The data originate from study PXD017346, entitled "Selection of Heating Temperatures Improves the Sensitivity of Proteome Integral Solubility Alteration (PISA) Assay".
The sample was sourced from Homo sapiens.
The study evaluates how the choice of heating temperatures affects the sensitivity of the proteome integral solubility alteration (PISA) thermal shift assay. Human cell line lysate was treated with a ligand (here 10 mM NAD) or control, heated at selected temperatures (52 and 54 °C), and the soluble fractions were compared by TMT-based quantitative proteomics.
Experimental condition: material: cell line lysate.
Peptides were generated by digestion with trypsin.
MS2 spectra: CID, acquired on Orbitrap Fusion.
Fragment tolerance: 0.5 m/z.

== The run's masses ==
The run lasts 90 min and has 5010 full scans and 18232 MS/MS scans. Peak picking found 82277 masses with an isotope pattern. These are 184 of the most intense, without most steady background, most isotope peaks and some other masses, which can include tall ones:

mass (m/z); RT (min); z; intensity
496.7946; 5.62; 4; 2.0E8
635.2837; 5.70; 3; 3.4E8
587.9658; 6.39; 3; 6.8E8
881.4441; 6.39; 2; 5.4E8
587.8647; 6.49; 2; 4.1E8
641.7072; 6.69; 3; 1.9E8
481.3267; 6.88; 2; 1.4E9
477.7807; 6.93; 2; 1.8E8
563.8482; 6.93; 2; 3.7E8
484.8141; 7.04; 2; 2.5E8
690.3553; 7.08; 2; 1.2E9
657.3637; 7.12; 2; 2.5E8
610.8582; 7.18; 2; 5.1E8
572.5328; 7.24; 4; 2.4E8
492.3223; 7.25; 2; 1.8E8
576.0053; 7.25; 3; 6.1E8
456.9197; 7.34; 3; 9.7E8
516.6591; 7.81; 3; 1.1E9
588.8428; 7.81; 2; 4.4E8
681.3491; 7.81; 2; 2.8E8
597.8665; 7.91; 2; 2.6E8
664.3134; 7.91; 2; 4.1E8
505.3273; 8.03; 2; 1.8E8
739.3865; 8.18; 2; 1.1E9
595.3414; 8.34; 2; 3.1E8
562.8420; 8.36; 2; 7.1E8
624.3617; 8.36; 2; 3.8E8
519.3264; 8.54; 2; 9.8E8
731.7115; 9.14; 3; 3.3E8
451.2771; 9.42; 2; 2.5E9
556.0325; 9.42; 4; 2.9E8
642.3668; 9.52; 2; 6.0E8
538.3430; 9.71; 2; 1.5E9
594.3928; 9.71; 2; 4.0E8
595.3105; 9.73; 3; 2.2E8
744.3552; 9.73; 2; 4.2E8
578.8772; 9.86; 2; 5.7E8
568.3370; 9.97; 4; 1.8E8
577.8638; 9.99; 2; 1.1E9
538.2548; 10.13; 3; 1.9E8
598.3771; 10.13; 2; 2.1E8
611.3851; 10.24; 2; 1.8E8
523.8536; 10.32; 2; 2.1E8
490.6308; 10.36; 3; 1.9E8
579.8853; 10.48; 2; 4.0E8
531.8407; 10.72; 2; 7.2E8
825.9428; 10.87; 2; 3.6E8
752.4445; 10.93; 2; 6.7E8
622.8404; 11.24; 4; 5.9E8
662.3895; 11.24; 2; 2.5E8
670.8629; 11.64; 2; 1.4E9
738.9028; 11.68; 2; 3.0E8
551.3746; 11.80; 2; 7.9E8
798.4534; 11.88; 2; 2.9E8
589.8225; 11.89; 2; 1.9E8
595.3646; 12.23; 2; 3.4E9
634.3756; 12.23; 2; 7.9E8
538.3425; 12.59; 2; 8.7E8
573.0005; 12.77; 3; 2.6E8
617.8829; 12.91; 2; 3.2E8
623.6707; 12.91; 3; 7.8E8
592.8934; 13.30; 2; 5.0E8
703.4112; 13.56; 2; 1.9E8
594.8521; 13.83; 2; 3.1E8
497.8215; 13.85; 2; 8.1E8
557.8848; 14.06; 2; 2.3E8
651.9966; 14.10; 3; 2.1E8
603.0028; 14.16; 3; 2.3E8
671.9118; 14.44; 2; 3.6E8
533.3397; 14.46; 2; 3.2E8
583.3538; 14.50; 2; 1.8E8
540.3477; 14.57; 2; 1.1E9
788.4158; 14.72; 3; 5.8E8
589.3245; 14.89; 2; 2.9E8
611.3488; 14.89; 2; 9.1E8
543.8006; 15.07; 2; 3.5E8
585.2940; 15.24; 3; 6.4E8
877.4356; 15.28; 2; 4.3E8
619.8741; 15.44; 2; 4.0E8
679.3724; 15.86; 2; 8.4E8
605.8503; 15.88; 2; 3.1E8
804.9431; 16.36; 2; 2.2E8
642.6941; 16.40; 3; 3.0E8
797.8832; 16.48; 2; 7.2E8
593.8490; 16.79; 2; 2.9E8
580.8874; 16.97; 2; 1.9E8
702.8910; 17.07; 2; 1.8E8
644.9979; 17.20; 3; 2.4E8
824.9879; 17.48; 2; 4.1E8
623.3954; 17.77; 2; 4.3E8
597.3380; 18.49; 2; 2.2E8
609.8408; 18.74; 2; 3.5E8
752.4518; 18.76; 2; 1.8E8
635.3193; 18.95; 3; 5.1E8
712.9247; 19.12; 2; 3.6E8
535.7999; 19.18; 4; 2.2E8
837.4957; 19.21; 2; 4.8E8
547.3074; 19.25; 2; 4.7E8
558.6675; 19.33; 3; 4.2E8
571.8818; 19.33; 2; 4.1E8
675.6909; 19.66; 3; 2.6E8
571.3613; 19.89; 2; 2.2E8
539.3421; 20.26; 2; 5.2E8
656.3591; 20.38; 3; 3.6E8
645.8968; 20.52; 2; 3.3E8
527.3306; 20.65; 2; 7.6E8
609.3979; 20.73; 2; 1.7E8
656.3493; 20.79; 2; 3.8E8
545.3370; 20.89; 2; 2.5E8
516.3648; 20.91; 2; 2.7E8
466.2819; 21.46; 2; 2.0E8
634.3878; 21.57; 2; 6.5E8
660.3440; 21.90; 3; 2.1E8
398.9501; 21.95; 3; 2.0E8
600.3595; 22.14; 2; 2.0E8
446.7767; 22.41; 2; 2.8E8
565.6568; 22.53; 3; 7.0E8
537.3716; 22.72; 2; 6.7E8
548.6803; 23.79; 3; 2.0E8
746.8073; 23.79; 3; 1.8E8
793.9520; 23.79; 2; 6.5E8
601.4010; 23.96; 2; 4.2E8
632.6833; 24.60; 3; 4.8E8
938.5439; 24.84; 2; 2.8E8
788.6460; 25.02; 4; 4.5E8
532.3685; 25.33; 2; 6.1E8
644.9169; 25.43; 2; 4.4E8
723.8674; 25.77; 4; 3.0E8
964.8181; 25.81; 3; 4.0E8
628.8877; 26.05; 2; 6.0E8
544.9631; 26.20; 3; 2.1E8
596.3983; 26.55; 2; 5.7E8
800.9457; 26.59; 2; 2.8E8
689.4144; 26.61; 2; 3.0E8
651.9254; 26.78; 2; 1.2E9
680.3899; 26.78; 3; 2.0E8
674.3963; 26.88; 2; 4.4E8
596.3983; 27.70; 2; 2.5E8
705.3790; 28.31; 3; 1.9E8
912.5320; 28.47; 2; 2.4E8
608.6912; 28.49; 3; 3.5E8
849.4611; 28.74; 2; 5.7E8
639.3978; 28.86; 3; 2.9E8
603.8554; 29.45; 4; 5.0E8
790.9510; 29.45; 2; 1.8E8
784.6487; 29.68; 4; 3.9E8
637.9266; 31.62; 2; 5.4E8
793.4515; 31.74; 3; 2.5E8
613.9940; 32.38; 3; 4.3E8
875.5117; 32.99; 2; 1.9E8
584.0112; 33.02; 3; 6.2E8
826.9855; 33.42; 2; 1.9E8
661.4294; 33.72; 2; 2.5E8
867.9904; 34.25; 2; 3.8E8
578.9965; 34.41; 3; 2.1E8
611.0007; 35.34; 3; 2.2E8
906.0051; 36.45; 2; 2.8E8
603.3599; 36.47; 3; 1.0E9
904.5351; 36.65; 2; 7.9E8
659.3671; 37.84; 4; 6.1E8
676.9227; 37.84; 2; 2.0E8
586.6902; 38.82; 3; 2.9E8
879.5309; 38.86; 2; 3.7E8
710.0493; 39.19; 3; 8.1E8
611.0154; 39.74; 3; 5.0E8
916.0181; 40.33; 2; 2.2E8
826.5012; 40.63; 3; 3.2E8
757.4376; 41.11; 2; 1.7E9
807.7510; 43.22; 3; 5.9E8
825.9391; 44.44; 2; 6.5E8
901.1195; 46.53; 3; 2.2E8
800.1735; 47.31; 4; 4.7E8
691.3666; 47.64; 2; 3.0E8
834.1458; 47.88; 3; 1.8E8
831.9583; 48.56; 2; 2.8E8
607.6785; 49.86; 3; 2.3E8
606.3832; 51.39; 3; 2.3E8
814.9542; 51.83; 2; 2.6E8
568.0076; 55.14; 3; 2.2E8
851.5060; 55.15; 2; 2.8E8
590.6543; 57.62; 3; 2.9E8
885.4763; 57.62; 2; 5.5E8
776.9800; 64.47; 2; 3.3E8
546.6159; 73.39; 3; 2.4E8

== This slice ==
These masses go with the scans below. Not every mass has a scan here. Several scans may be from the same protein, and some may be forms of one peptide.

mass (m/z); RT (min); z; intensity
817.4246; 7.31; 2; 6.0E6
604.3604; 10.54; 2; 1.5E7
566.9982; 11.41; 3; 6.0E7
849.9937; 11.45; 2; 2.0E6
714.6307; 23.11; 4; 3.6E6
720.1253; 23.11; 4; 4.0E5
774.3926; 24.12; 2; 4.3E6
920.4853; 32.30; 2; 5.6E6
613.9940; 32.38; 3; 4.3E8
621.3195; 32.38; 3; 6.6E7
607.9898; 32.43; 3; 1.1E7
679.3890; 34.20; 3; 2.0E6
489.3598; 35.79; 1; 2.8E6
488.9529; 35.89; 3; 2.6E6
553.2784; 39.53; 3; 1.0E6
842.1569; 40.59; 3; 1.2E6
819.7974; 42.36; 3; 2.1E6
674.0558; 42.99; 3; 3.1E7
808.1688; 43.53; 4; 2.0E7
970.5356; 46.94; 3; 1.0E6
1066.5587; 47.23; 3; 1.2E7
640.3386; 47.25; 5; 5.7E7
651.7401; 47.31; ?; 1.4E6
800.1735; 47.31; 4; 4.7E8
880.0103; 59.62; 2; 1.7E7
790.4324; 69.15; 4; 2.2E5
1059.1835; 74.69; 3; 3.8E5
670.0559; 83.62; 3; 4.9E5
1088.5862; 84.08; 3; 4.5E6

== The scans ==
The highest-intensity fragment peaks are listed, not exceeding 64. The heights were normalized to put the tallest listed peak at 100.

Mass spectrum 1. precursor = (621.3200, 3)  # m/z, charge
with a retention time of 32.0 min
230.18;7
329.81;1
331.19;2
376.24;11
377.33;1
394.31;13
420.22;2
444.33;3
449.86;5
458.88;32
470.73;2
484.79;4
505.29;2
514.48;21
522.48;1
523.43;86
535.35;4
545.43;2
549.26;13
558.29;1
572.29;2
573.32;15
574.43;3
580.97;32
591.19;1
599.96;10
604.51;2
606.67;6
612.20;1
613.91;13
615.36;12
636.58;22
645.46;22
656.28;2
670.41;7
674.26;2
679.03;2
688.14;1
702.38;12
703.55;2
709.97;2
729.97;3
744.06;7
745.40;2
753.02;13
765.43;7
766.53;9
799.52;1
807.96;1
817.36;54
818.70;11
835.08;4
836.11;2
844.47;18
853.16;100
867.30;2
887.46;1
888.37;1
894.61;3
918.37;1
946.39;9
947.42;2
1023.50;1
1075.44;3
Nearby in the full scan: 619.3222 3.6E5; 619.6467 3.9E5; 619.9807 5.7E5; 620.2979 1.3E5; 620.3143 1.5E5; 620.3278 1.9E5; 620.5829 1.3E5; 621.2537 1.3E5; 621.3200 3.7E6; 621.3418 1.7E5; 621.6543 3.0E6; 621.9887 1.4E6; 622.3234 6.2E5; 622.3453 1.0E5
Suggested sequence: unassigned

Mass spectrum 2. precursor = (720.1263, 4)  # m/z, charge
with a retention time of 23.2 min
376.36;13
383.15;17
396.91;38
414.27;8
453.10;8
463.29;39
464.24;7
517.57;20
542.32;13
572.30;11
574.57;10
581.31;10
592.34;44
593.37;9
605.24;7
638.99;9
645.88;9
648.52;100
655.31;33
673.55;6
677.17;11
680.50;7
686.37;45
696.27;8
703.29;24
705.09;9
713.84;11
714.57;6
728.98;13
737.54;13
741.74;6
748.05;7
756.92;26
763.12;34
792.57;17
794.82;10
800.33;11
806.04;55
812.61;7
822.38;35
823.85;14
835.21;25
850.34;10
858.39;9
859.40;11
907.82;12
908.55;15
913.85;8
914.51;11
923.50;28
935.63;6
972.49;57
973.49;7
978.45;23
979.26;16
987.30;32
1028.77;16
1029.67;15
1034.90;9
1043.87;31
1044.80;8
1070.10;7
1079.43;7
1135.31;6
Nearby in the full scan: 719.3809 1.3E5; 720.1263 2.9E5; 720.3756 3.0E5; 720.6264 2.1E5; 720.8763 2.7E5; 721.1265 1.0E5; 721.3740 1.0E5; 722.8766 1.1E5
Suggested sequence: (+229.16)-LAQIHIQQQDQC(+57.02)VEITEESK(+229.16), carrying a sodium ion in place of a proton (+21.982 Da) at an undetermined site
Certainty: 90%
Source protein: Dynactin subunit 3 (DCTN3, O75935)
Peak annotations: 376.36 y1; 396.91 b5++; 414.27 b2; 463.29 y2; 464.24 y2 isotope; 517.57 b7++; 542.32 b3; 581.31 b8++; 592.34 y3; 593.37 y3 isotope; 655.31 b4; 673.55 y9++; 703.29 b10++ or y4-H2O; 737.54 y10++; 741.74 y16+++; 792.57 b5; 794.82 y11++; 822.38 y5; 935.63 y6; 987.30 y14++; 1028.77 b15++; 1043.87 y15++; 1070.10 b16-H2O++

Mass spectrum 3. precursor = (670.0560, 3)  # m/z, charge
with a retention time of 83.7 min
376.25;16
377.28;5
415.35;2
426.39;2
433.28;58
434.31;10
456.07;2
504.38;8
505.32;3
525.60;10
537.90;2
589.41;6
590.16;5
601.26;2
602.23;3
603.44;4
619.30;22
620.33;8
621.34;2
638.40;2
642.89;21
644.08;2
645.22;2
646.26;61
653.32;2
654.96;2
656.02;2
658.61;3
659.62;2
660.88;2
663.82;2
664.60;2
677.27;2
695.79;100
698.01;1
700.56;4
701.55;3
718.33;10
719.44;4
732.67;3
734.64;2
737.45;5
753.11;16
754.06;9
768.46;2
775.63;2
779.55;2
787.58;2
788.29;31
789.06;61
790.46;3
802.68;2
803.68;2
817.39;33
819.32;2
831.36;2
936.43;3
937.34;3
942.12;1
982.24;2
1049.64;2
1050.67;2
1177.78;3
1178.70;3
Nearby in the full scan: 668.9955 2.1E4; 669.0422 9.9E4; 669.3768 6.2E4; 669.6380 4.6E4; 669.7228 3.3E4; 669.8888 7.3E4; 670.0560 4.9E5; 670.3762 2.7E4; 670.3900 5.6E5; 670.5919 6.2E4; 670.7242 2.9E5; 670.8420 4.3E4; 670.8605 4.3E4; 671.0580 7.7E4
Suggested sequence: (+229.16)-PVTDFFLQLVDAGK(+229.16)
Certainty: 99%
Source protein: Leucine-rich PPR motif-containing protein, mitochondrial (LRPPRC, P42704)
Peak annotations: 376.25 y1; 377.28 y1 isotope; 433.28 y2; 434.31 y2 isotope; 504.38 y3; 505.32 y3 isotope; 525.60 b7++; 589.41 b8++; 619.30 y4; 620.33 y4 isotope; 646.26 b9++; 695.79 b10++; 718.33 y5; 719.44 y5 isotope; 753.11 b11++; 788.29 b12++; 817.39 b13++; 936.43 b6; 1049.64 b7; 1177.78 b8; 1178.70 b8 isotope

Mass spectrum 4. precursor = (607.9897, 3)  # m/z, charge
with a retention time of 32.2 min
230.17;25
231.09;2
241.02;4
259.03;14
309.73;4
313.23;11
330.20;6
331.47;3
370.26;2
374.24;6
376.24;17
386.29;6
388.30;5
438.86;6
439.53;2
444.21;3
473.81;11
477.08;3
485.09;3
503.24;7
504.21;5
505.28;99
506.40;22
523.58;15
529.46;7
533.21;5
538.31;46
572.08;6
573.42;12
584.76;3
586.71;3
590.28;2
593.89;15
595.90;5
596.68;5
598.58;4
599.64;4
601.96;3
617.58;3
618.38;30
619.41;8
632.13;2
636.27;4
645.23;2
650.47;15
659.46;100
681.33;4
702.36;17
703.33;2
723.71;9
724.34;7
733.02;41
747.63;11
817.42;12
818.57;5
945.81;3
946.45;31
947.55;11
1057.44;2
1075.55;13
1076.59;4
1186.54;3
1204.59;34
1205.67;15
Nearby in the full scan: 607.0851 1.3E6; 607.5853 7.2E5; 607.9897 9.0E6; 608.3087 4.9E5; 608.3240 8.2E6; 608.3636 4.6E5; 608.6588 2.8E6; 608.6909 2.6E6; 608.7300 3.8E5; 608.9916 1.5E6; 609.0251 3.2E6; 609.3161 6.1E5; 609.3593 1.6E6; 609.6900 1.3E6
Suggested sequence: (+229.16)-TLEEDEEE(-18.01)LFK(+229.16)
Certainty: 70%
Source protein: Ran-specific GTPase-activating protein (RANBP1, P43487), if the peptide is right
Peak annotations: 376.24 y1; 438.86 y5++; 444.21 b2; 473.81 b6++; 503.24 y6++; 505.28 y2-H2O; 506.40 y2-H2O isotope; 523.58 y2; 538.31 b7++; 573.42 b3; 593.89 b8++; 618.38 y3-H2O; 650.47 b9++; 702.36 b4; 703.33 b4 isotope; 723.71 b10++; 747.63 y4; 817.42 b5; 818.57 b5 isotope; 946.45 b6; 947.55 b6 isotope; 1075.55 b7; 1076.59 b7 isotope; 1186.54 b8

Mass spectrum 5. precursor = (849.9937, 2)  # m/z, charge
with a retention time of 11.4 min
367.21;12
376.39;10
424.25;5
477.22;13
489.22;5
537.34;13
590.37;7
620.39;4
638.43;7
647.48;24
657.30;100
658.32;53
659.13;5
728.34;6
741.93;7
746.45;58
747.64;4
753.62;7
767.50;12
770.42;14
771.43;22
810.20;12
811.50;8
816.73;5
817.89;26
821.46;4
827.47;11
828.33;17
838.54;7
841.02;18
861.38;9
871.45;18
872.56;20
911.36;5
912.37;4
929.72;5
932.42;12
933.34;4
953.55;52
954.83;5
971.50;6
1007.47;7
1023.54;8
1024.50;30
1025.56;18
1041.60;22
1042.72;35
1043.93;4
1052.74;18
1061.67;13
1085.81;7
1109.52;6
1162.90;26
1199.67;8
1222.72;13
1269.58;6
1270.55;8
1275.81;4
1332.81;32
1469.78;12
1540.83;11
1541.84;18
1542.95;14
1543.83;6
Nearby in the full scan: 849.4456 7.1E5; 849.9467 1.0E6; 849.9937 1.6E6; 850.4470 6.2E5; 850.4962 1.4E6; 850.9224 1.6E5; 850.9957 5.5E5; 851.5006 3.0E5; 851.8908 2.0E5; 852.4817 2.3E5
Suggested sequence: (+229.16)-HGLTEADVGITK(+229.16)
Certainty: 99%
Source protein: Pseudouridylate synthase 7 homolog (PUS7, Q96PZ0)
Peak annotations: 367.21 b1; 376.39 y1; 424.25 b2; 477.22 b7++ or y2; 537.34 b3; 590.37 y3; 620.39 b4-H2O; 638.43 b4; 647.48 y4; 746.45 y5; 747.64 y5 isotope; 767.50 b5; 821.46 b6-NH3; 838.54 b6; 841.02 p-H2O++; 953.55 b7; 1052.74 b8; 1061.67 y8; 1109.52 b9; 1162.90 y9; 1222.72 b10; 1275.81 y10; 1332.81 y11

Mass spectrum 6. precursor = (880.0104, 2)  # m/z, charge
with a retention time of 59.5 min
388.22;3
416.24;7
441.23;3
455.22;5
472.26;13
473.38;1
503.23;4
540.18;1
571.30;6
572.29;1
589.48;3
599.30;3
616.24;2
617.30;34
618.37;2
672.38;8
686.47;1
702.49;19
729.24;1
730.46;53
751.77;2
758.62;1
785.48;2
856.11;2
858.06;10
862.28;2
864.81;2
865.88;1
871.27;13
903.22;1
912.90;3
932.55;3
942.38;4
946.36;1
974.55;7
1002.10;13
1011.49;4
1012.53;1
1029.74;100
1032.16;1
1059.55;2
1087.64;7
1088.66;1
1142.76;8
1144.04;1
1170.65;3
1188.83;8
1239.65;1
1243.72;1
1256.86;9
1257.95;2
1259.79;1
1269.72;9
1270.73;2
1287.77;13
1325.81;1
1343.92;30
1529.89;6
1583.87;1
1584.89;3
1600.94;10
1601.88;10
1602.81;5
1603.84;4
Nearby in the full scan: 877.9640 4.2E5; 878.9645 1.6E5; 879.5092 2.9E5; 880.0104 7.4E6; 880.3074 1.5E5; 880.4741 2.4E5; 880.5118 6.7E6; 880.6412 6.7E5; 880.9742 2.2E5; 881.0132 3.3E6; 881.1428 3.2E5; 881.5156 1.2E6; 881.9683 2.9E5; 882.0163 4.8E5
Suggested sequence: (+229.16)-WSNIPFITVPLSR
Certainty: 99%
Source protein: Delta-1-pyrroline-5-carboxylate synthase (ALDH18A1, P54886)
Peak annotations: 388.22 a1; 416.24 b1; 455.22 y4-NH3; 472.26 y4; 473.38 y4 isotope; 503.23 b2; 571.30 y5; 572.29 y5 isotope; 589.48 a3; 599.30 b3-H2O; 617.30 b3; 618.37 b3 isotope; 702.49 a4; 730.46 b4; 785.48 y7; 871.27 p-H2O++; 932.55 y8; 974.55 b6; 1011.49 y9-H2O; 1029.74 y9; 1087.64 b7; 1088.66 b7 isotope; 1142.76 y10; 1170.65 b8-H2O; 1188.83 b8; 1256.86 y11; 1257.95 y11 isotope; 1269.72 b9-H2O; 1287.77 b9; 1325.81 y12-H2O; 1343.92 y12; 1584.89 b12

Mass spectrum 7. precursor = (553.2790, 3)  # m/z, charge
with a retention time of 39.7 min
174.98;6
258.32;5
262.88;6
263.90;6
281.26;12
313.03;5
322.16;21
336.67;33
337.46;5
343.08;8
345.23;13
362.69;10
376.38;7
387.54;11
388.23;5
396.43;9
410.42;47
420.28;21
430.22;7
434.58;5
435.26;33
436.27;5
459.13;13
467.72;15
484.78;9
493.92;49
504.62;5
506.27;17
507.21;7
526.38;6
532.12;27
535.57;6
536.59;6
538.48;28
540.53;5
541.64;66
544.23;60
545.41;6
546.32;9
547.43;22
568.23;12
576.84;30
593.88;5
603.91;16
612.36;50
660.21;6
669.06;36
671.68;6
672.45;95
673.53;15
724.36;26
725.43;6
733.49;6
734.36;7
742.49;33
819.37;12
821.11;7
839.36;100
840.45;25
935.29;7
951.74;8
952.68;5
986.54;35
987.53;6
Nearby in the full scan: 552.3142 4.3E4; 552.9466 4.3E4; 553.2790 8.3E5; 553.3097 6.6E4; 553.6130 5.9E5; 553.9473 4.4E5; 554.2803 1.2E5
Suggested sequence: (+229.16)-ISNQFDW(+31.99)ALM(+15.99)R
Certainty: 90%
Source protein: Leucine-rich PPR motif-containing protein, mitochondrial (LRPPRC, P42704)
Peak annotations: 322.16 y2; 336.67 b4++; 362.69 y5++; 410.42 b5++; 420.28 y6++; 430.22 b2; 435.26 y3; 436.27 y3 isotope; 467.72 b6++; 484.78 y7-H2O++; 493.92 y7++; 506.27 y4; 507.21 y4 isotope; 526.38 b3-H2O; 544.23 b3; 545.41 b3 isotope; 547.43 p-H2O+++; 576.84 b7++; 612.36 b8++; 669.06 b9++; 672.45 b4; 673.53 b4 isotope; 724.36 y5; 725.43 y5 isotope; 733.49 b10-H2O++; 742.49 b10++; 819.37 b5; 839.36 y6; 840.45 y6 isotope; 986.54 y7; 987.53 y7 isotope

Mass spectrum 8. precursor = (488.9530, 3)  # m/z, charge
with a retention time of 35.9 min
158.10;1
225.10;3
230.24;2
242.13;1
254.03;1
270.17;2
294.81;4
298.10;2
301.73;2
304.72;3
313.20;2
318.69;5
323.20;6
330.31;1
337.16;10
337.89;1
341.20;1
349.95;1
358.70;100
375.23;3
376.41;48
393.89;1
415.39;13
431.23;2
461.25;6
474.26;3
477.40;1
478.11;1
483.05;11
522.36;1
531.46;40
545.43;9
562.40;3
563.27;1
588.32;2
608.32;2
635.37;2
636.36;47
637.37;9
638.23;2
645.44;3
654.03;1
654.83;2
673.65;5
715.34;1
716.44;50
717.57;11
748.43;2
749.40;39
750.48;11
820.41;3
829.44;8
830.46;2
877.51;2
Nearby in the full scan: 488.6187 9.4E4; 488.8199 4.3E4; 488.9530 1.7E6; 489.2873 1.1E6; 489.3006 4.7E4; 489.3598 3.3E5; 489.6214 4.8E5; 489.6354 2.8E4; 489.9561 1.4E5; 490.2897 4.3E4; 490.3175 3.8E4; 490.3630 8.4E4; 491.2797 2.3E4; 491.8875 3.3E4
Suggested sequence: (+229.16)-QMFLAT(-18.01)WK(+229.16)
Certainty: 90%
Source protein: AP-1 complex subunit beta-1 (AP1B1, Q10567)
Peak annotations: 323.20 y3++; 358.70 y4++; 375.23 b4++; 376.41 y1; 415.39 y5++; 461.25 a2; 483.05 p-H2O+++; 562.40 y2; 563.27 y2 isotope; 636.36 b3; 637.37 b3 isotope; 645.44 y3; 716.44 y4; 717.57 y4 isotope; 749.40 b4; 750.48 b4 isotope; 820.41 b5; 829.44 y5; 830.46 y5 isotope

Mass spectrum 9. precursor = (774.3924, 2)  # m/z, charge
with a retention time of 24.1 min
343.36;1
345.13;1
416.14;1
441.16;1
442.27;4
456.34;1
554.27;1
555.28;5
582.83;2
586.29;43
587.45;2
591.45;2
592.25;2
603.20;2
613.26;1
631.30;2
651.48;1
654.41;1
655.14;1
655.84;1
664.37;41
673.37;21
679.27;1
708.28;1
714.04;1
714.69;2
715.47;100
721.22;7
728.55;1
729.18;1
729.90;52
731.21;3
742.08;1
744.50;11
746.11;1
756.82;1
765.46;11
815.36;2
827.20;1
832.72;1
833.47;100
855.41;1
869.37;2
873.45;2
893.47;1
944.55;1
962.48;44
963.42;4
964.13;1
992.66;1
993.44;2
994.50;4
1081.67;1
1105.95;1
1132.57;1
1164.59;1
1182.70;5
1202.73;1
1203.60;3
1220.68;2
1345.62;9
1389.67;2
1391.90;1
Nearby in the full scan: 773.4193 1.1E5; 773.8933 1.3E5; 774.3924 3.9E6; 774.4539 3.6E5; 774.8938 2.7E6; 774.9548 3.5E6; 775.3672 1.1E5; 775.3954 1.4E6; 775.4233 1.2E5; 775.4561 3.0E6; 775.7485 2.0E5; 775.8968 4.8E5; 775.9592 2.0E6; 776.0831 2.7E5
Suggested sequence: (+229.16)-DAGIEPGPDTYLA
Certainty: 99%
Source protein: Leucine-rich PPR motif-containing protein, mitochondrial (LRPPRC, P42704)
Peak annotations: 586.29 b4; 587.45 b4 isotope; 715.47 b5; 765.46 p-H2O++; 833.47 y8; 962.48 y9; 963.42 y9 isotope; 1182.70 b10; 1203.60 y12; 1345.62 b11

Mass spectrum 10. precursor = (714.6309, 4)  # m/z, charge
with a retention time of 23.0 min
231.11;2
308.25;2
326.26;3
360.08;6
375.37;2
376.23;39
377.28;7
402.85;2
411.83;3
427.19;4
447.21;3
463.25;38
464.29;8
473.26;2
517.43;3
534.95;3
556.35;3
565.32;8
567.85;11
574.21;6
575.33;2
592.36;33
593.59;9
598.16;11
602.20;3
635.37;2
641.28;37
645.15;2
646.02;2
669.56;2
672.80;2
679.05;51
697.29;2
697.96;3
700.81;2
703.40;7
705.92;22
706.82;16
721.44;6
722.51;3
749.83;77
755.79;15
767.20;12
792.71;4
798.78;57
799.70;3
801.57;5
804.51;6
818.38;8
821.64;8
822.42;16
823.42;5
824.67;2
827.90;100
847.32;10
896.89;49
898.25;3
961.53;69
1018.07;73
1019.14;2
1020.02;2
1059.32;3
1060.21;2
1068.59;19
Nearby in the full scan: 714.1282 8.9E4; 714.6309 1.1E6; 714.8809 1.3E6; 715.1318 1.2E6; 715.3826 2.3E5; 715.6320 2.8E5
Relative to scan 2, the neutral mass is about 21.98 Da lighter. The peaks in common include that scan's b7++, y1, y2, y3 and y5.
Suggested sequence: (+229.16)-LAQIHIQQQDQC(+57.02)VEITEESK(+229.16)
Certainty: 99%
Source protein: Dynactin subunit 3 (DCTN3, O75935)
Peak annotations: 376.23 y1; 377.28 y1 isotope; 411.83 y5++; 463.25 y2; 464.29 y2 isotope; 517.43 b7++; 592.36 y3; 721.44 y4; 722.51 y4 isotope; 767.20 b11++; 822.42 y5; 823.42 y5 isotope; 847.32 b12++; 896.89 b13++

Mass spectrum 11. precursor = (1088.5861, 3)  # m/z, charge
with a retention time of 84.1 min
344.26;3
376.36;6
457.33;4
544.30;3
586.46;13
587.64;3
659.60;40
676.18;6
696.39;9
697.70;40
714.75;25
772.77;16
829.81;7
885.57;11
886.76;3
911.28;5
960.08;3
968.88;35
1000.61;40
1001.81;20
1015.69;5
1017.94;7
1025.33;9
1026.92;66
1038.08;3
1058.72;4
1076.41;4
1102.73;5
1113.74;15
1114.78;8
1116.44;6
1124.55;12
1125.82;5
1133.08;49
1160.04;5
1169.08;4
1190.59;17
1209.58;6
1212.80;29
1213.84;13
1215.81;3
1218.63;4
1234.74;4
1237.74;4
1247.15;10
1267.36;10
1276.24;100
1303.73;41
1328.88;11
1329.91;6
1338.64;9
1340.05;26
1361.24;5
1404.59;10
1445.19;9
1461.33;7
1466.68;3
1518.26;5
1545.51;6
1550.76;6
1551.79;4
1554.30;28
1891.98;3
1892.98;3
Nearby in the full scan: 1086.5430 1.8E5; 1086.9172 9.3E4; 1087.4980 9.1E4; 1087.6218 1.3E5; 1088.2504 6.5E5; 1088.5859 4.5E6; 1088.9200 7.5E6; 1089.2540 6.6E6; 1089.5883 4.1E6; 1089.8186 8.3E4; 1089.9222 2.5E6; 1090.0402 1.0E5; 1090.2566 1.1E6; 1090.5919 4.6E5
Suggested sequence: (+229.16)-NLSDLIDLVPSLC(+57.02)EDLLSSVDQPLK(+229.16) + a sodium ion in place of a proton (+21.982 Da) (site open)
Certainty: 90%
Source protein: F-actin-capping protein subunit beta (CAPZB, P47756)
Peak annotations: 344.26 b1; 376.36 y1; 457.33 b2; 544.30 b3; 586.46 y3; 587.64 y3 isotope; 659.60 b4; 714.75 y4; 885.57 b6; 886.76 b6 isotope; 968.88 b15++; 1000.61 b7; 1015.69 y7; 1025.33 b16++; 1026.92 y16++; 1076.41 y17++; 1102.73 y8; 1113.74 b8; 1114.78 b8 isotope; 1133.08 y18++; 1190.59 y19++; 1212.80 b9; 1213.84 b9 isotope; 1215.81 y9; 1237.74 y20-H2O++; 1247.15 y20++; 1328.88 y10; 1329.91 y10 isotope; 1340.05 b22++; 1404.59 y23++; 1445.19 b24++

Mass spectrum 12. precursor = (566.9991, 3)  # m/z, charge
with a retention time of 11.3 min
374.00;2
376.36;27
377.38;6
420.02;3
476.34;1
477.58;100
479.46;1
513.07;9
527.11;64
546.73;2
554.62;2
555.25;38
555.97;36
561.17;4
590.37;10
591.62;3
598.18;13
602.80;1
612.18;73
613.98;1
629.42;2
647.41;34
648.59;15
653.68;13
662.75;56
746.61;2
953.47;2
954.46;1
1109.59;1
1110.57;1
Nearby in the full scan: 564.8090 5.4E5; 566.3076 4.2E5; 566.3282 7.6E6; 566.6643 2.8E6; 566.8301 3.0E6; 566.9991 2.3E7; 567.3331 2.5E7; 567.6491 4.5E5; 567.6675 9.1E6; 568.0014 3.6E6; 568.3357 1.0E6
Same neutral mass as scan 5, at another charge and at about the same time. Shared peaks include scan 5's b7, b9, y1, y3, y4 and y5.
Suggested sequence: (+229.16)-HGLTEADVGITK(+229.16)
Certainty: 99%
Source protein: Pseudouridylate synthase 7 homolog (PUS7, Q96PZ0)
Peak annotations: 376.36 y1; 377.38 y1 isotope; 420.02 b6++; 477.58 b7++ or y2; 527.11 b8++; 555.25 b9++; 561.17 p-H2O+++; 590.37 y3; 612.18 b10++; 647.41 y4; 648.59 y4 isotope; 653.68 b11-H2O++; 662.75 b11++; 746.61 y5; 953.47 b7; 954.46 b7 isotope; 1109.59 b9; 1110.57 b9 isotope

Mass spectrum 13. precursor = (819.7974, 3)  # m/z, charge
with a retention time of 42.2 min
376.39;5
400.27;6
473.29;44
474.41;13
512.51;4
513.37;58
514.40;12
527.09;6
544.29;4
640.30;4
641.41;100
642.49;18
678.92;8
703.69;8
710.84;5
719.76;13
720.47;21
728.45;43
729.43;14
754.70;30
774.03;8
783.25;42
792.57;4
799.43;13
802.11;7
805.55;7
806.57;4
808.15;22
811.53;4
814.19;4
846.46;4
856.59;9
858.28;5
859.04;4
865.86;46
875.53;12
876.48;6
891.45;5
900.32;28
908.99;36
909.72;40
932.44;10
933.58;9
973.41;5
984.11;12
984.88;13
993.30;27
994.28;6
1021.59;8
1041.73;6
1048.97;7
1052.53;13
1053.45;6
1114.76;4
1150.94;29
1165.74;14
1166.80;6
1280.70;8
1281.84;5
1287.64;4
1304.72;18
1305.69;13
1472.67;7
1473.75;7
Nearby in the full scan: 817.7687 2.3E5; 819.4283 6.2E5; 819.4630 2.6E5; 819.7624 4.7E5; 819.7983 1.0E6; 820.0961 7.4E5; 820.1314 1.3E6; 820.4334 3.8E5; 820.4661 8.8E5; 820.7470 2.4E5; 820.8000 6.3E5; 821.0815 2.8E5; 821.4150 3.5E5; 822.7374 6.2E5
Suggested sequence: (+229.16)-GLLPGGTQVLDGTSGFSPAPK(+229.16)
Certainty: 99%
Source protein: Cyclin-L2 (CCNL2, Q96S94)
Peak annotations: 376.39 y1; 400.27 b2; 473.29 y2; 474.41 y2 isotope; 513.37 b3; 514.40 b3 isotope; 544.29 y3; 641.41 y4; 642.49 y4 isotope; 703.69 y12++; 719.76 b13++; 728.45 y5; 729.43 y5 isotope; 754.70 b14-H2O++; 783.25 b15-H2O++; 808.15 y14-H2O++; 856.59 b16-H2O++; 865.86 b16++; 875.53 y6; 876.48 y6 isotope; 908.99 b17++; 932.44 y7; 984.11 b19-H2O++; 993.30 b19++; 1041.73 b20++; 1052.53 b9; 1053.45 b9 isotope; 1165.74 b10; 1166.80 b10 isotope; 1280.70 b11; 1281.84 b11 isotope

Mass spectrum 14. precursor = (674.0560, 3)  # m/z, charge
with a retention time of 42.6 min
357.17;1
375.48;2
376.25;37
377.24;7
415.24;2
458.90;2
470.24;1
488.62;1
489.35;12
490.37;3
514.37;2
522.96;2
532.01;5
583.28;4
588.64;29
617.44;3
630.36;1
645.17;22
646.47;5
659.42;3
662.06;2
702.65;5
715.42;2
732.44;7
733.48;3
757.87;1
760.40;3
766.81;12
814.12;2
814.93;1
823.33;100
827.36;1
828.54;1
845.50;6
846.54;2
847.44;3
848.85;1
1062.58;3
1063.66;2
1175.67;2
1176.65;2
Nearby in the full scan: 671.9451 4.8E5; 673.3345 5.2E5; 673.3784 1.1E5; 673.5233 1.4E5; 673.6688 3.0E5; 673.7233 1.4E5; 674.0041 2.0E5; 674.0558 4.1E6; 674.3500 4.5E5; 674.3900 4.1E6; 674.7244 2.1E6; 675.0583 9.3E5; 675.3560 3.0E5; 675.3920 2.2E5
Suggested sequence: (+229.16)-MANITSSQILDQLK(+229.16)
Certainty: 99%
Source protein: Ubiquitin-associated protein 2 (UBAP2, Q5T6F2)
Peak annotations: 376.25 y1; 377.24 y1 isotope; 489.35 y2; 490.37 y2 isotope; 532.01 b8++; 588.64 b9++; 617.44 y3; 645.17 b10++; 659.42 b4; 702.65 b11++; 732.44 y4; 733.48 y4 isotope; 760.40 b5; 766.81 b12++; 823.33 b13++; 845.50 y5; 846.54 y5 isotope; 847.44 b6; 1062.58 b8; 1063.66 b8 isotope; 1175.67 b9; 1176.65 b9 isotope

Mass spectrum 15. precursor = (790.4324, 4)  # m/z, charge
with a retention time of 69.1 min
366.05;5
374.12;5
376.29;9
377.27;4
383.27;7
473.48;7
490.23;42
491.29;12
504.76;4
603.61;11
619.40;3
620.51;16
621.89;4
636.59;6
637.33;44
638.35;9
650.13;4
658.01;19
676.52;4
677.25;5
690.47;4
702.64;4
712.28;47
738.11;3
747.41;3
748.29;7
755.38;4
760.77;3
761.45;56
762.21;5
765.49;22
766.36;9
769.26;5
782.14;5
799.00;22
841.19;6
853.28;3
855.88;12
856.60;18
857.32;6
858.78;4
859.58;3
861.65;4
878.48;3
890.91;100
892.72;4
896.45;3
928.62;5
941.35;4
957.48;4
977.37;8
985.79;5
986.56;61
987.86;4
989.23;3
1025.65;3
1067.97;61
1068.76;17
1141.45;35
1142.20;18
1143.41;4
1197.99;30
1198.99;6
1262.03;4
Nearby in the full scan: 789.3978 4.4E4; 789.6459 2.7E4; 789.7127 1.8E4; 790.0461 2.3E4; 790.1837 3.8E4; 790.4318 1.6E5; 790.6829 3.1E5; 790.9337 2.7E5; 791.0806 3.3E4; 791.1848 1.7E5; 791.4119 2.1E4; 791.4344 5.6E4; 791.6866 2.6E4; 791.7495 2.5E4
Suggested sequence: (+229.16)-K(+229.16)YDFLIIEDDPYYFLQFNK(+229.16)
Certainty: 99%
Source protein: Kynurenine/alpha-aminoadipate aminotransferase, mitochondrial (AADAT, Q8N5Z0)
Peak annotations: 376.29 y1; 490.23 y2; 491.29 y2 isotope; 619.40 y3-H2O; 637.33 y3; 638.35 y3 isotope; 747.41 y4-H2O; 765.49 y4; 766.36 y4 isotope; 855.88 b10++; 878.48 y5; 1025.65 y6; 1067.97 b13++; 1141.45 b14++; 1197.99 b15++

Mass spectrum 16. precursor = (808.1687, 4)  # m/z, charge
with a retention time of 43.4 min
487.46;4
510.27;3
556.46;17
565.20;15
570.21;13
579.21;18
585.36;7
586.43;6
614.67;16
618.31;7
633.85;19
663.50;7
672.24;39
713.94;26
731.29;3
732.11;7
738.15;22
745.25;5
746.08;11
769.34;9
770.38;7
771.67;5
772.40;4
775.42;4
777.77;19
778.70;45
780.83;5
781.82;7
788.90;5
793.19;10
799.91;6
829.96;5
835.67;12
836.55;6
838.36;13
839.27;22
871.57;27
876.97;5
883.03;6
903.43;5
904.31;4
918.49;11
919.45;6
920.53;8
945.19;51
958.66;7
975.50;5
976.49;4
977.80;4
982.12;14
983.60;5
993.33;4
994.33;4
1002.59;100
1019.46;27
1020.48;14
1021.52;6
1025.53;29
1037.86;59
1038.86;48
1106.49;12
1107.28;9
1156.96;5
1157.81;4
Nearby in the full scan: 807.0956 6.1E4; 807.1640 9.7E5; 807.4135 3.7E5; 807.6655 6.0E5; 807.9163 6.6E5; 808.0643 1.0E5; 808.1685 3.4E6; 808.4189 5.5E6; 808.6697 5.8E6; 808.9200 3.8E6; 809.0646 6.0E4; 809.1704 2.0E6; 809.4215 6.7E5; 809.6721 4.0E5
Suggested sequence: (+229.16)-AWVW(+31.99)NTHADFADEC(+57.02)PK(+229.16)PELLAIR
Certainty: 55%
Competing matches: (+229.16)-AW(+31.99)VWNTHADFADEC(+57.02)PK(+229.16)PELLAIR, probability 30%
Source protein: Ran-specific GTPase-activating protein (RANBP1, P43487)
Peak annotations (first sequence): 487.46 b2; 585.36 y5; 614.67 b8++; 672.24 b9++; 777.77 y11++; 780.83 b11++; 835.67 y12++; 838.36 b12++; 918.49 b5; 919.45 b5 isotope; 1019.46 b6; 1020.48 b6 isotope; 1037.86 y16++; 1106.49 y17++

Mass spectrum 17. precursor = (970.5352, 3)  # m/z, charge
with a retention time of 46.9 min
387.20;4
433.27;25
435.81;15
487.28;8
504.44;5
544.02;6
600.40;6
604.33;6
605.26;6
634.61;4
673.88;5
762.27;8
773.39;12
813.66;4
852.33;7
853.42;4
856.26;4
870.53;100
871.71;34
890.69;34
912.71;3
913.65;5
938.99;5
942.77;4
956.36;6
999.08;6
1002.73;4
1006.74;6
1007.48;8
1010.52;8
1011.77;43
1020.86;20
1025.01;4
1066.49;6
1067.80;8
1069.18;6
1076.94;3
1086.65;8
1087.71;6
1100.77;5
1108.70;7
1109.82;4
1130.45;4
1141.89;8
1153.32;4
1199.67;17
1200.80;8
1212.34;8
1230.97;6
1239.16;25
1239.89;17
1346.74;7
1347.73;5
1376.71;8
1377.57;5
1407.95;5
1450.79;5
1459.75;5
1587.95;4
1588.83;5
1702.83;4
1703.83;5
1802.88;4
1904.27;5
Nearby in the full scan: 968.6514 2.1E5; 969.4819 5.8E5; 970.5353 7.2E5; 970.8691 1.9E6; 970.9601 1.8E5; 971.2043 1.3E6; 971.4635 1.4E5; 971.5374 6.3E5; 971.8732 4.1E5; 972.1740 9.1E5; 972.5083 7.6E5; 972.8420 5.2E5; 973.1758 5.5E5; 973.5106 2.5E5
Suggested sequence: (+229.16)-SAVFQQPVIFLGADVTHPPAGDGK(+229.16)
Certainty: 99%
Source protein: Protein argonaute-1 (AGO1, Q9UL18)
Peak annotations: 387.20 y6++; 433.27 y2; 435.81 y7++; 487.28 b3; 504.44 y8++; 604.33 y10++; 762.27 b5; 773.39 y6; 870.53 y7; 871.71 y7 isotope; 890.69 b6; 912.71 y16++; 1007.48 y8; 1010.52 y18++; 1011.77 b17-H2O++; 1020.86 b17++; 1069.18 b18++; 1086.65 b8; 1087.71 b8 isotope; 1153.32 b20++; 1199.67 b9; 1200.80 b9 isotope; 1212.34 y21++; 1239.16 b22++; 1346.74 b10; 1347.73 b10 isotope; 1376.71 y12-NH3; 1377.57 y12-NH3 isotope; 1450.79 y13; 1459.75 b11; 1587.95 b13; 1702.83 b14; 1703.83 b14 isotope

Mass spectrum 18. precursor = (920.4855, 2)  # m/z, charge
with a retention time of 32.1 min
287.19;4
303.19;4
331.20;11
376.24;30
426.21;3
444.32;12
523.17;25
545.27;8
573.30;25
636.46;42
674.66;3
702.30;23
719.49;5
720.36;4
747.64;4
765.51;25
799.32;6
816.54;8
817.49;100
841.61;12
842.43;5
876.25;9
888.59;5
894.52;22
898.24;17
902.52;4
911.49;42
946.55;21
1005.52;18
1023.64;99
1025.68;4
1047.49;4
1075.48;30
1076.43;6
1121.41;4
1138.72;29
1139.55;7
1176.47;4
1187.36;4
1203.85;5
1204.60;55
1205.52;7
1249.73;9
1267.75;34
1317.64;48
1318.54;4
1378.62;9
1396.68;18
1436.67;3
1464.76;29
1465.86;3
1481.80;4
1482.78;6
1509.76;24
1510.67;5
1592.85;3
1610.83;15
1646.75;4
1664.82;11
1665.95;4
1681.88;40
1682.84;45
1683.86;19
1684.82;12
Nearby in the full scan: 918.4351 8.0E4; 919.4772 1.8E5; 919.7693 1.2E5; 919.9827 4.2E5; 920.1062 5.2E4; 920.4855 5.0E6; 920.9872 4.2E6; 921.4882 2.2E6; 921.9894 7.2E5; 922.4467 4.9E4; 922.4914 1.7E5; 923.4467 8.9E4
Suggested sequence: (+229.16)-TLEEDEEELFK(+229.16)
Certainty: 99%
Source protein: Ran-specific GTPase-activating protein (RANBP1, P43487)
Peak annotations: 303.19 a1; 331.20 b1; 376.24 y1; 426.21 b2-H2O; 444.32 b2; 523.17 y2; 545.27 a3; 573.30 b3; 636.46 y3; 702.30 b4; 765.51 y4; 799.32 b5-H2O; 817.49 b5; 894.52 y5; 911.49 p-H2O++; 946.55 b6; 1005.52 y6-H2O; 1023.64 y6; 1047.49 a7; 1075.48 b7; 1076.43 b7 isotope; 1138.72 y7; 1139.55 y7 isotope; 1204.60 b8; 1205.52 b8 isotope; 1249.73 y8-H2O; 1267.75 y8; 1317.64 b9; 1318.54 b9 isotope; 1378.62 y9-H2O; 1396.68 y9; 1436.67 a10; 1464.76 b10; 1465.86 b10 isotope; 1509.76 y10; 1510.67 y10 isotope

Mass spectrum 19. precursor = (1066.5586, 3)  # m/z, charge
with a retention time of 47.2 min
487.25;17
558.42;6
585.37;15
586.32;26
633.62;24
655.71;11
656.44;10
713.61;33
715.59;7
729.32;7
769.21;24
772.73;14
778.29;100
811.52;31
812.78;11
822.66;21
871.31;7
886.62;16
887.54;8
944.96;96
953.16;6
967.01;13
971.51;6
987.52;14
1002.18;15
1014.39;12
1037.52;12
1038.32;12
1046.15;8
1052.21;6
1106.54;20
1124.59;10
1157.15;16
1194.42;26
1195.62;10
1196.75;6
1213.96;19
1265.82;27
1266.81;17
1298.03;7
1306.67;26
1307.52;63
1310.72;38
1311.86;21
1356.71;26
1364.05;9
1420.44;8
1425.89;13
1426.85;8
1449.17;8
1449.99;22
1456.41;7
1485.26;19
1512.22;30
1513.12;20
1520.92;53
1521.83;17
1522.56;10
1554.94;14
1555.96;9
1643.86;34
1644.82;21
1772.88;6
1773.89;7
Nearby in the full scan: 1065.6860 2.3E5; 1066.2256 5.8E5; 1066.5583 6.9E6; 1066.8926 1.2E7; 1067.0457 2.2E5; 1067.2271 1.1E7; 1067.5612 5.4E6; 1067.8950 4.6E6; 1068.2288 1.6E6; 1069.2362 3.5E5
Suggested sequence: (+229.16)-AWVWNTHADFADEC(+57.02)PK(+229.16)PELLAIR
Certainty: 99%
Source protein: Ran-specific GTPase-activating protein (RANBP1, P43487)
Peak annotations: 487.25 b2; 558.42 a3; 585.37 y5; 586.32 b3; 633.62 y9++; 713.61 y10++; 729.32 b10++; 778.29 y11++; 811.52 y7; 822.66 b12++; 944.96 y14++; 967.01 b14++; 987.52 b6; 1002.18 y15++; 1037.52 y16++; 1106.54 b7-H2O or y17++; 1124.59 b7; 1194.42 b16++; 1213.96 y19++; 1265.82 y9; 1266.81 y9 isotope; 1306.67 y20++; 1307.52 b18++; 1310.72 b9; 1311.86 b9 isotope; 1364.05 b19++; 1420.44 b20++; 1425.89 y10; 1426.85 y10 isotope; 1449.17 y22++; 1512.22 b22++; 1554.94 y11; 1555.96 y11 isotope; 1643.86 b12; 1644.82 b12 isotope; 1772.88 b13; 1773.89 b13 isotope

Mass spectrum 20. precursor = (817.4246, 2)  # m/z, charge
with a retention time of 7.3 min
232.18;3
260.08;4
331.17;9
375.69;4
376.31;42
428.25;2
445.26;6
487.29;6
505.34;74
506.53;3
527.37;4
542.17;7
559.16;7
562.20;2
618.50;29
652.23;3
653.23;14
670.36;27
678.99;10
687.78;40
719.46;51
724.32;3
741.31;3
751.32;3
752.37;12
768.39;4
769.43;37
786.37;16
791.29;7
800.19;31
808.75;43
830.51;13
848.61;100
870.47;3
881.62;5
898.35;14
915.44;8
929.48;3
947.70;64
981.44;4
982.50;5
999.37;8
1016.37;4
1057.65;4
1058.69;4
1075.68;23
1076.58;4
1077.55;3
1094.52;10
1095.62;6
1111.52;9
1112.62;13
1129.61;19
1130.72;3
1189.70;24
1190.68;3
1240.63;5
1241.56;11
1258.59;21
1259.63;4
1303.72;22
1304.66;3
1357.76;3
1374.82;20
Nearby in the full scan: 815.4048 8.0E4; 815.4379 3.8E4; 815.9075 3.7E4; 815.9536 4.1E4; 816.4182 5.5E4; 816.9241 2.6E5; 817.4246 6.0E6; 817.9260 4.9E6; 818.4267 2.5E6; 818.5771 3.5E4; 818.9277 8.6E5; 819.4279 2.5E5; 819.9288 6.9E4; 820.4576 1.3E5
Suggested sequence: C(+57.02)VANNQVETLEK(+229.16)
Certainty: 99%
Source protein: Leucine-rich PPR motif-containing protein, mitochondrial (LRPPRC, P42704)
Peak annotations: 232.18 a2; 260.08 b2; 331.17 b3; 376.31 y1; 428.25 b4-NH3; 445.26 b4; 487.29 y2-H2O; 505.34 y2; 506.53 y2 isotope; 542.17 b5-NH3; 559.16 b5; 618.50 y3; 670.36 b6-NH3; 678.99 y10-H2O++; 687.78 y10++; 719.46 y4; 768.39 b7-H2O; 769.43 b7-NH3; 786.37 b7; 808.75 p-H2O++; 830.51 y5-H2O; 848.61 y5; 898.35 b8-NH3; 915.44 b8; 947.70 y6; 999.37 b9-NH3; 1016.37 b9; 1057.65 y7-H2O; 1058.69 y7-NH3; 1075.68 y7; 1076.58 y7 isotope; 1111.52 b10-H2O; 1112.62 b10-NH3; 1129.61 b10; 1130.72 b10 isotope; 1189.70 y8; 1190.68 y8 isotope; 1240.63 b11-H2O; 1241.56 b11-NH3; 1258.59 b11; 1259.63 b11 isotope; 1303.72 y9; 1304.66 y9 isotope; 1357.76 y10-NH3; 1374.82 y10

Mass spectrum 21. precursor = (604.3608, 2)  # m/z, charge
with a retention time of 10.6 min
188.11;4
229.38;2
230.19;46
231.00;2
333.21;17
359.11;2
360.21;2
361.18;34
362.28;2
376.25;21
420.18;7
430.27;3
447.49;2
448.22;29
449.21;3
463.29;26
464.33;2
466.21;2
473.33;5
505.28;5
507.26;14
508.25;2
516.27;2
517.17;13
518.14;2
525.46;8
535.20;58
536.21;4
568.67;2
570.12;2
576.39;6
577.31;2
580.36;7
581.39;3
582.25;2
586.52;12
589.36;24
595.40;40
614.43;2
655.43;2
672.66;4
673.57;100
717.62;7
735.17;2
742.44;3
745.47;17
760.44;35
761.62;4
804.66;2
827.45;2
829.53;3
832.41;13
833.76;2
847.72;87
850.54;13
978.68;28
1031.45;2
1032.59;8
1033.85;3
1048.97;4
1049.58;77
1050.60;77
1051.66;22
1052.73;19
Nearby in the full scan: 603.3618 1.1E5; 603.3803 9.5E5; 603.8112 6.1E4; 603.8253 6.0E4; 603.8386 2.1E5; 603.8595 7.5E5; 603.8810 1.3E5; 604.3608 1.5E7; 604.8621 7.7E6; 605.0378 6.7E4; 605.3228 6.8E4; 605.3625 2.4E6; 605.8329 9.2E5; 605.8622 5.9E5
Suggested sequence: (+229.16)-MSSPISK(+229.16)
Certainty: 65%
Competing matches: (+229.16)-MSSPLSK(+229.16), probability 30%
Source protein: 1,25-dihydroxyvitamin D(3) 24-hydroxylase, mitochondrial (CYP24A1, Q07973) (or a close relative)
Peak annotations (first sequence): 333.21 a1; 361.18 b1; 362.28 b1 isotope; 376.25 y1; 420.18 a2; 430.27 b2-H2O; 448.22 b2; 449.21 b2 isotope; 463.29 y2; 464.33 y2 isotope; 507.26 a3; 517.17 b3-H2O; 518.14 b3-H2O isotope; 535.20 b3; 536.21 b3 isotope; 576.39 y3; 577.31 y3 isotope; 595.40 p-H2O++; 655.43 y4-H2O; 673.57 y4; 742.44 y5-H2O; 745.47 b5; 760.44 y5; 761.62 y5 isotope; 829.53 y6-H2O; 832.41 b6; 847.72 y6

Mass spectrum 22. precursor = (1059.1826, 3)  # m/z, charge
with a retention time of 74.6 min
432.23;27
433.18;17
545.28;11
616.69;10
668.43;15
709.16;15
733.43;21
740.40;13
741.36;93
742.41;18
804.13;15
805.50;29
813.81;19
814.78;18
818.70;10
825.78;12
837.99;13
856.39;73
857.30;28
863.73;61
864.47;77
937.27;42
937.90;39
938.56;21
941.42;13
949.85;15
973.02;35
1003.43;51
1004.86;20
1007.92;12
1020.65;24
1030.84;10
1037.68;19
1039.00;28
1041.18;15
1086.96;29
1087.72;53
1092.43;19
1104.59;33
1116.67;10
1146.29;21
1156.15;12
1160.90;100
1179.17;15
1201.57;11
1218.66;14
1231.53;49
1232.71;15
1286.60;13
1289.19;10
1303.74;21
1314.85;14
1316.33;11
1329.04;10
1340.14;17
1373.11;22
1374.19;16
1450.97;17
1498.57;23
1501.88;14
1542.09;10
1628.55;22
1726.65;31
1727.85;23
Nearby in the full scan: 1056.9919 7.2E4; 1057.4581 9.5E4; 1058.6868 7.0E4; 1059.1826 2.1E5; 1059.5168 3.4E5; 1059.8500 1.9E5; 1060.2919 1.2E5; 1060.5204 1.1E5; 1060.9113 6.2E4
Suggested sequence: (+229.16)-TVGM(+15.99)VAGDEETYEVFADLFDPVIQER
Certainty: 90%
Source protein: Creatine kinase U-type, mitochondrial (CKMT1A, P12532)
Peak annotations: 432.23 y3; 545.28 y4; 668.43 b11++; 733.43 b5; 741.36 y6; 742.41 y6 isotope; 805.50 b13-H2O++; 856.39 y7; 857.30 y7 isotope; 863.73 b14++; 937.27 b15++; 973.02 b16++; 1003.43 y8; 1030.84 b17++; 1086.96 b18++; 1116.67 y9; 1160.90 b19++; 1231.53 y10; 1232.71 y10 isotope; 1316.33 b22++; 1373.11 b23++; 1498.57 b12; 1726.65 b14; 1727.85 b14 isotope

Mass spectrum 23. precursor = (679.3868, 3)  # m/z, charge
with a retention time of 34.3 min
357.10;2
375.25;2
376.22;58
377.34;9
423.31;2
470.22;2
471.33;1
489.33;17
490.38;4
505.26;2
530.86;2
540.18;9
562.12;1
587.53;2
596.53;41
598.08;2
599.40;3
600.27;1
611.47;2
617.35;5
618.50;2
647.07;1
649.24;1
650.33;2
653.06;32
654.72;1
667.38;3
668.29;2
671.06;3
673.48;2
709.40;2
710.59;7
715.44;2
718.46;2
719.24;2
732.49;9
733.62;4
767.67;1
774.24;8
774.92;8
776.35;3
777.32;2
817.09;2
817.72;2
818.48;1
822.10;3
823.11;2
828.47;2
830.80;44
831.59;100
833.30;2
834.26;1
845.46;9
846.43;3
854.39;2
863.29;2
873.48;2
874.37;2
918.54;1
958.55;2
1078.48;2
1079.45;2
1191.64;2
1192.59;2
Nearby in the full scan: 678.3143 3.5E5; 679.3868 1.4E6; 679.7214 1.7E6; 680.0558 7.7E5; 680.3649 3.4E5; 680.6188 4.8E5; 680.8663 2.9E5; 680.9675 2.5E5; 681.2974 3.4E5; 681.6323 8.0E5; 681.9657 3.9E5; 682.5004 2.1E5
Relative to scan 14, the neutral mass is about 15.99 Da heavier. Recurring here: scan 14's y1, y2, y3, y4 and y5. Moved by the same mass, divided by the ion's charge: scan 14's b5 to 776.35, b6 to 863.29, b8 to 1078.48, b8++ to 540.18, b9 to 1191.64.
Suggested sequence: (+229.16)-M(+15.99)ANITSSQILDQLK(+229.16)
Certainty: 99%
Source protein: Ubiquitin-associated protein 2 (UBAP2, Q5T6F2)
Peak annotations: 376.22 y1; 377.34 y1 isotope; 423.31 y5++; 489.33 y2; 490.38 y2 isotope; 540.18 b8++; 596.53 b9++; 599.40 y3-H2O; 617.35 y3; 618.50 y3 isotope; 653.06 b10++; 715.44 y4-NH3; 732.49 y4; 733.62 y4 isotope; 774.24 b12++; 776.35 b5; 777.32 b5 isotope; 830.80 b13++ or y13++; 845.46 y5; 863.29 b6; 1078.48 b8; 1191.64 b9; 1192.59 b9 isotope

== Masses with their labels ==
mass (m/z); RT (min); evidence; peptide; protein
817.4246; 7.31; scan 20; C(+57.02)VANNQVETLEK(+229.16); LRPPRC
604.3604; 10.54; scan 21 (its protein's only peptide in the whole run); (+229.16)-MSSPISK(+229.16) (I or L uncertain); CYP24A1 (or a close relative) (rests on one peptide)
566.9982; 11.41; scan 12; (+229.16)-HGLTEADVGITK(+229.16); PUS7
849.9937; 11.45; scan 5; (+229.16)-HGLTEADVGITK(+229.16); PUS7
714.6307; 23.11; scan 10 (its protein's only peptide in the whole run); (+229.16)-LAQIHIQQQDQC(+57.02)VEITEESK(+229.16); DCTN3 (rests on one peptide)
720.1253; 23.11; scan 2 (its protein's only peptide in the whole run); (+229.16)-LAQIHIQQQDQC(+57.02)VEITEESK(+229.16) + a sodium ion in place of a proton (+21.982 Da) (site open); DCTN3 (rests on one peptide)
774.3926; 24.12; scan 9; (+229.16)-DAGIEPGPDTYLA; LRPPRC
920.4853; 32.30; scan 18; (+229.16)-TLEEDEEELFK(+229.16); RANBP1
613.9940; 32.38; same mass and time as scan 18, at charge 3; (+229.16)-TLEEDEEELFK(+229.16); RANBP1
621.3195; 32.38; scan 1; unassigned; -
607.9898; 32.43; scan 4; (+229.16)-TLEEDEEE(-18.01)LFK(+229.16) (uncertain); RANBP1, if the peptide is right
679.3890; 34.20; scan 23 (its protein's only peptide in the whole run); (+229.16)-M(+15.99)ANITSSQILDQLK(+229.16); UBAP2 (rests on one peptide)
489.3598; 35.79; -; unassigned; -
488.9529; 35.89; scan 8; (+229.16)-QMFLAT(-18.01)WK(+229.16); AP1B1
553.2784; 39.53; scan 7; (+229.16)-ISNQFDW(+31.99)ALM(+15.99)R; LRPPRC
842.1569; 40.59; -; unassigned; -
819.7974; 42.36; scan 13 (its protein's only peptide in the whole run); (+229.16)-GLLPGGTQVLDGTSGFSPAPK(+229.16); CCNL2 (rests on one peptide)
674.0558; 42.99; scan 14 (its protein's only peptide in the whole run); (+229.16)-MANITSSQILDQLK(+229.16); UBAP2 (rests on one peptide)
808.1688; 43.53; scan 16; (+229.16)-AWVW(+31.99)NTHADFADEC(+57.02)PK(+229.16)PELLAIR (site uncertain); RANBP1
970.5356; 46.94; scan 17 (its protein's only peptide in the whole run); (+229.16)-SAVFQQPVIFLGADVTHPPAGDGK(+229.16); AGO1 (rests on one peptide)
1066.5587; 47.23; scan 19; (+229.16)-AWVWNTHADFADEC(+57.02)PK(+229.16)PELLAIR; RANBP1
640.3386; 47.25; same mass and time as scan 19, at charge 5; (+229.16)-AWVWNTHADFADEC(+57.02)PK(+229.16)PELLAIR; RANBP1
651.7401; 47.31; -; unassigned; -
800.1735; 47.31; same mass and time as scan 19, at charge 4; (+229.16)-AWVWNTHADFADEC(+57.02)PK(+229.16)PELLAIR; RANBP1
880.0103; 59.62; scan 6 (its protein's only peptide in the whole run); (+229.16)-WSNIPFITVPLSR; ALDH18A1 (rests on one peptide)
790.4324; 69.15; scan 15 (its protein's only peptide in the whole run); (+229.16)-K(+229.16)YDFLIIEDDPYYFLQFNK(+229.16); AADAT (rests on one peptide)
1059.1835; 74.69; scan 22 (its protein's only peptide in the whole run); (+229.16)-TVGM(+15.99)VAGDEETYEVFADLFDPVIQER; CKMT1A (rests on one peptide)
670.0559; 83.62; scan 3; (+229.16)-PVTDFFLQLVDAGK(+229.16); LRPPRC
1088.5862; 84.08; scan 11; (+229.16)-NLSDLIDLVPSLC(+57.02)EDLLSSVDQPLK(+229.16) with a sodium ion in place of a proton (+21.982 Da) (unlocalised); CAPZB

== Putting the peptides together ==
- Scans 3, 7, 9 and 20: 4 peptides of Leucine-rich PPR motif-containing protein, mitochondrial (LRPPRC, P42704). These scans cover residues 79-89, 260-272, 930-941 and 1253-1266 of its 1394 residues.
- Scans 16, 18 and 19: 2 peptides of Ran-specific GTPase-activating protein (RANBP1, P43487). These scans cover residues 40-50 and 119-141 of its 201 residues. Scan 4 may belong here too.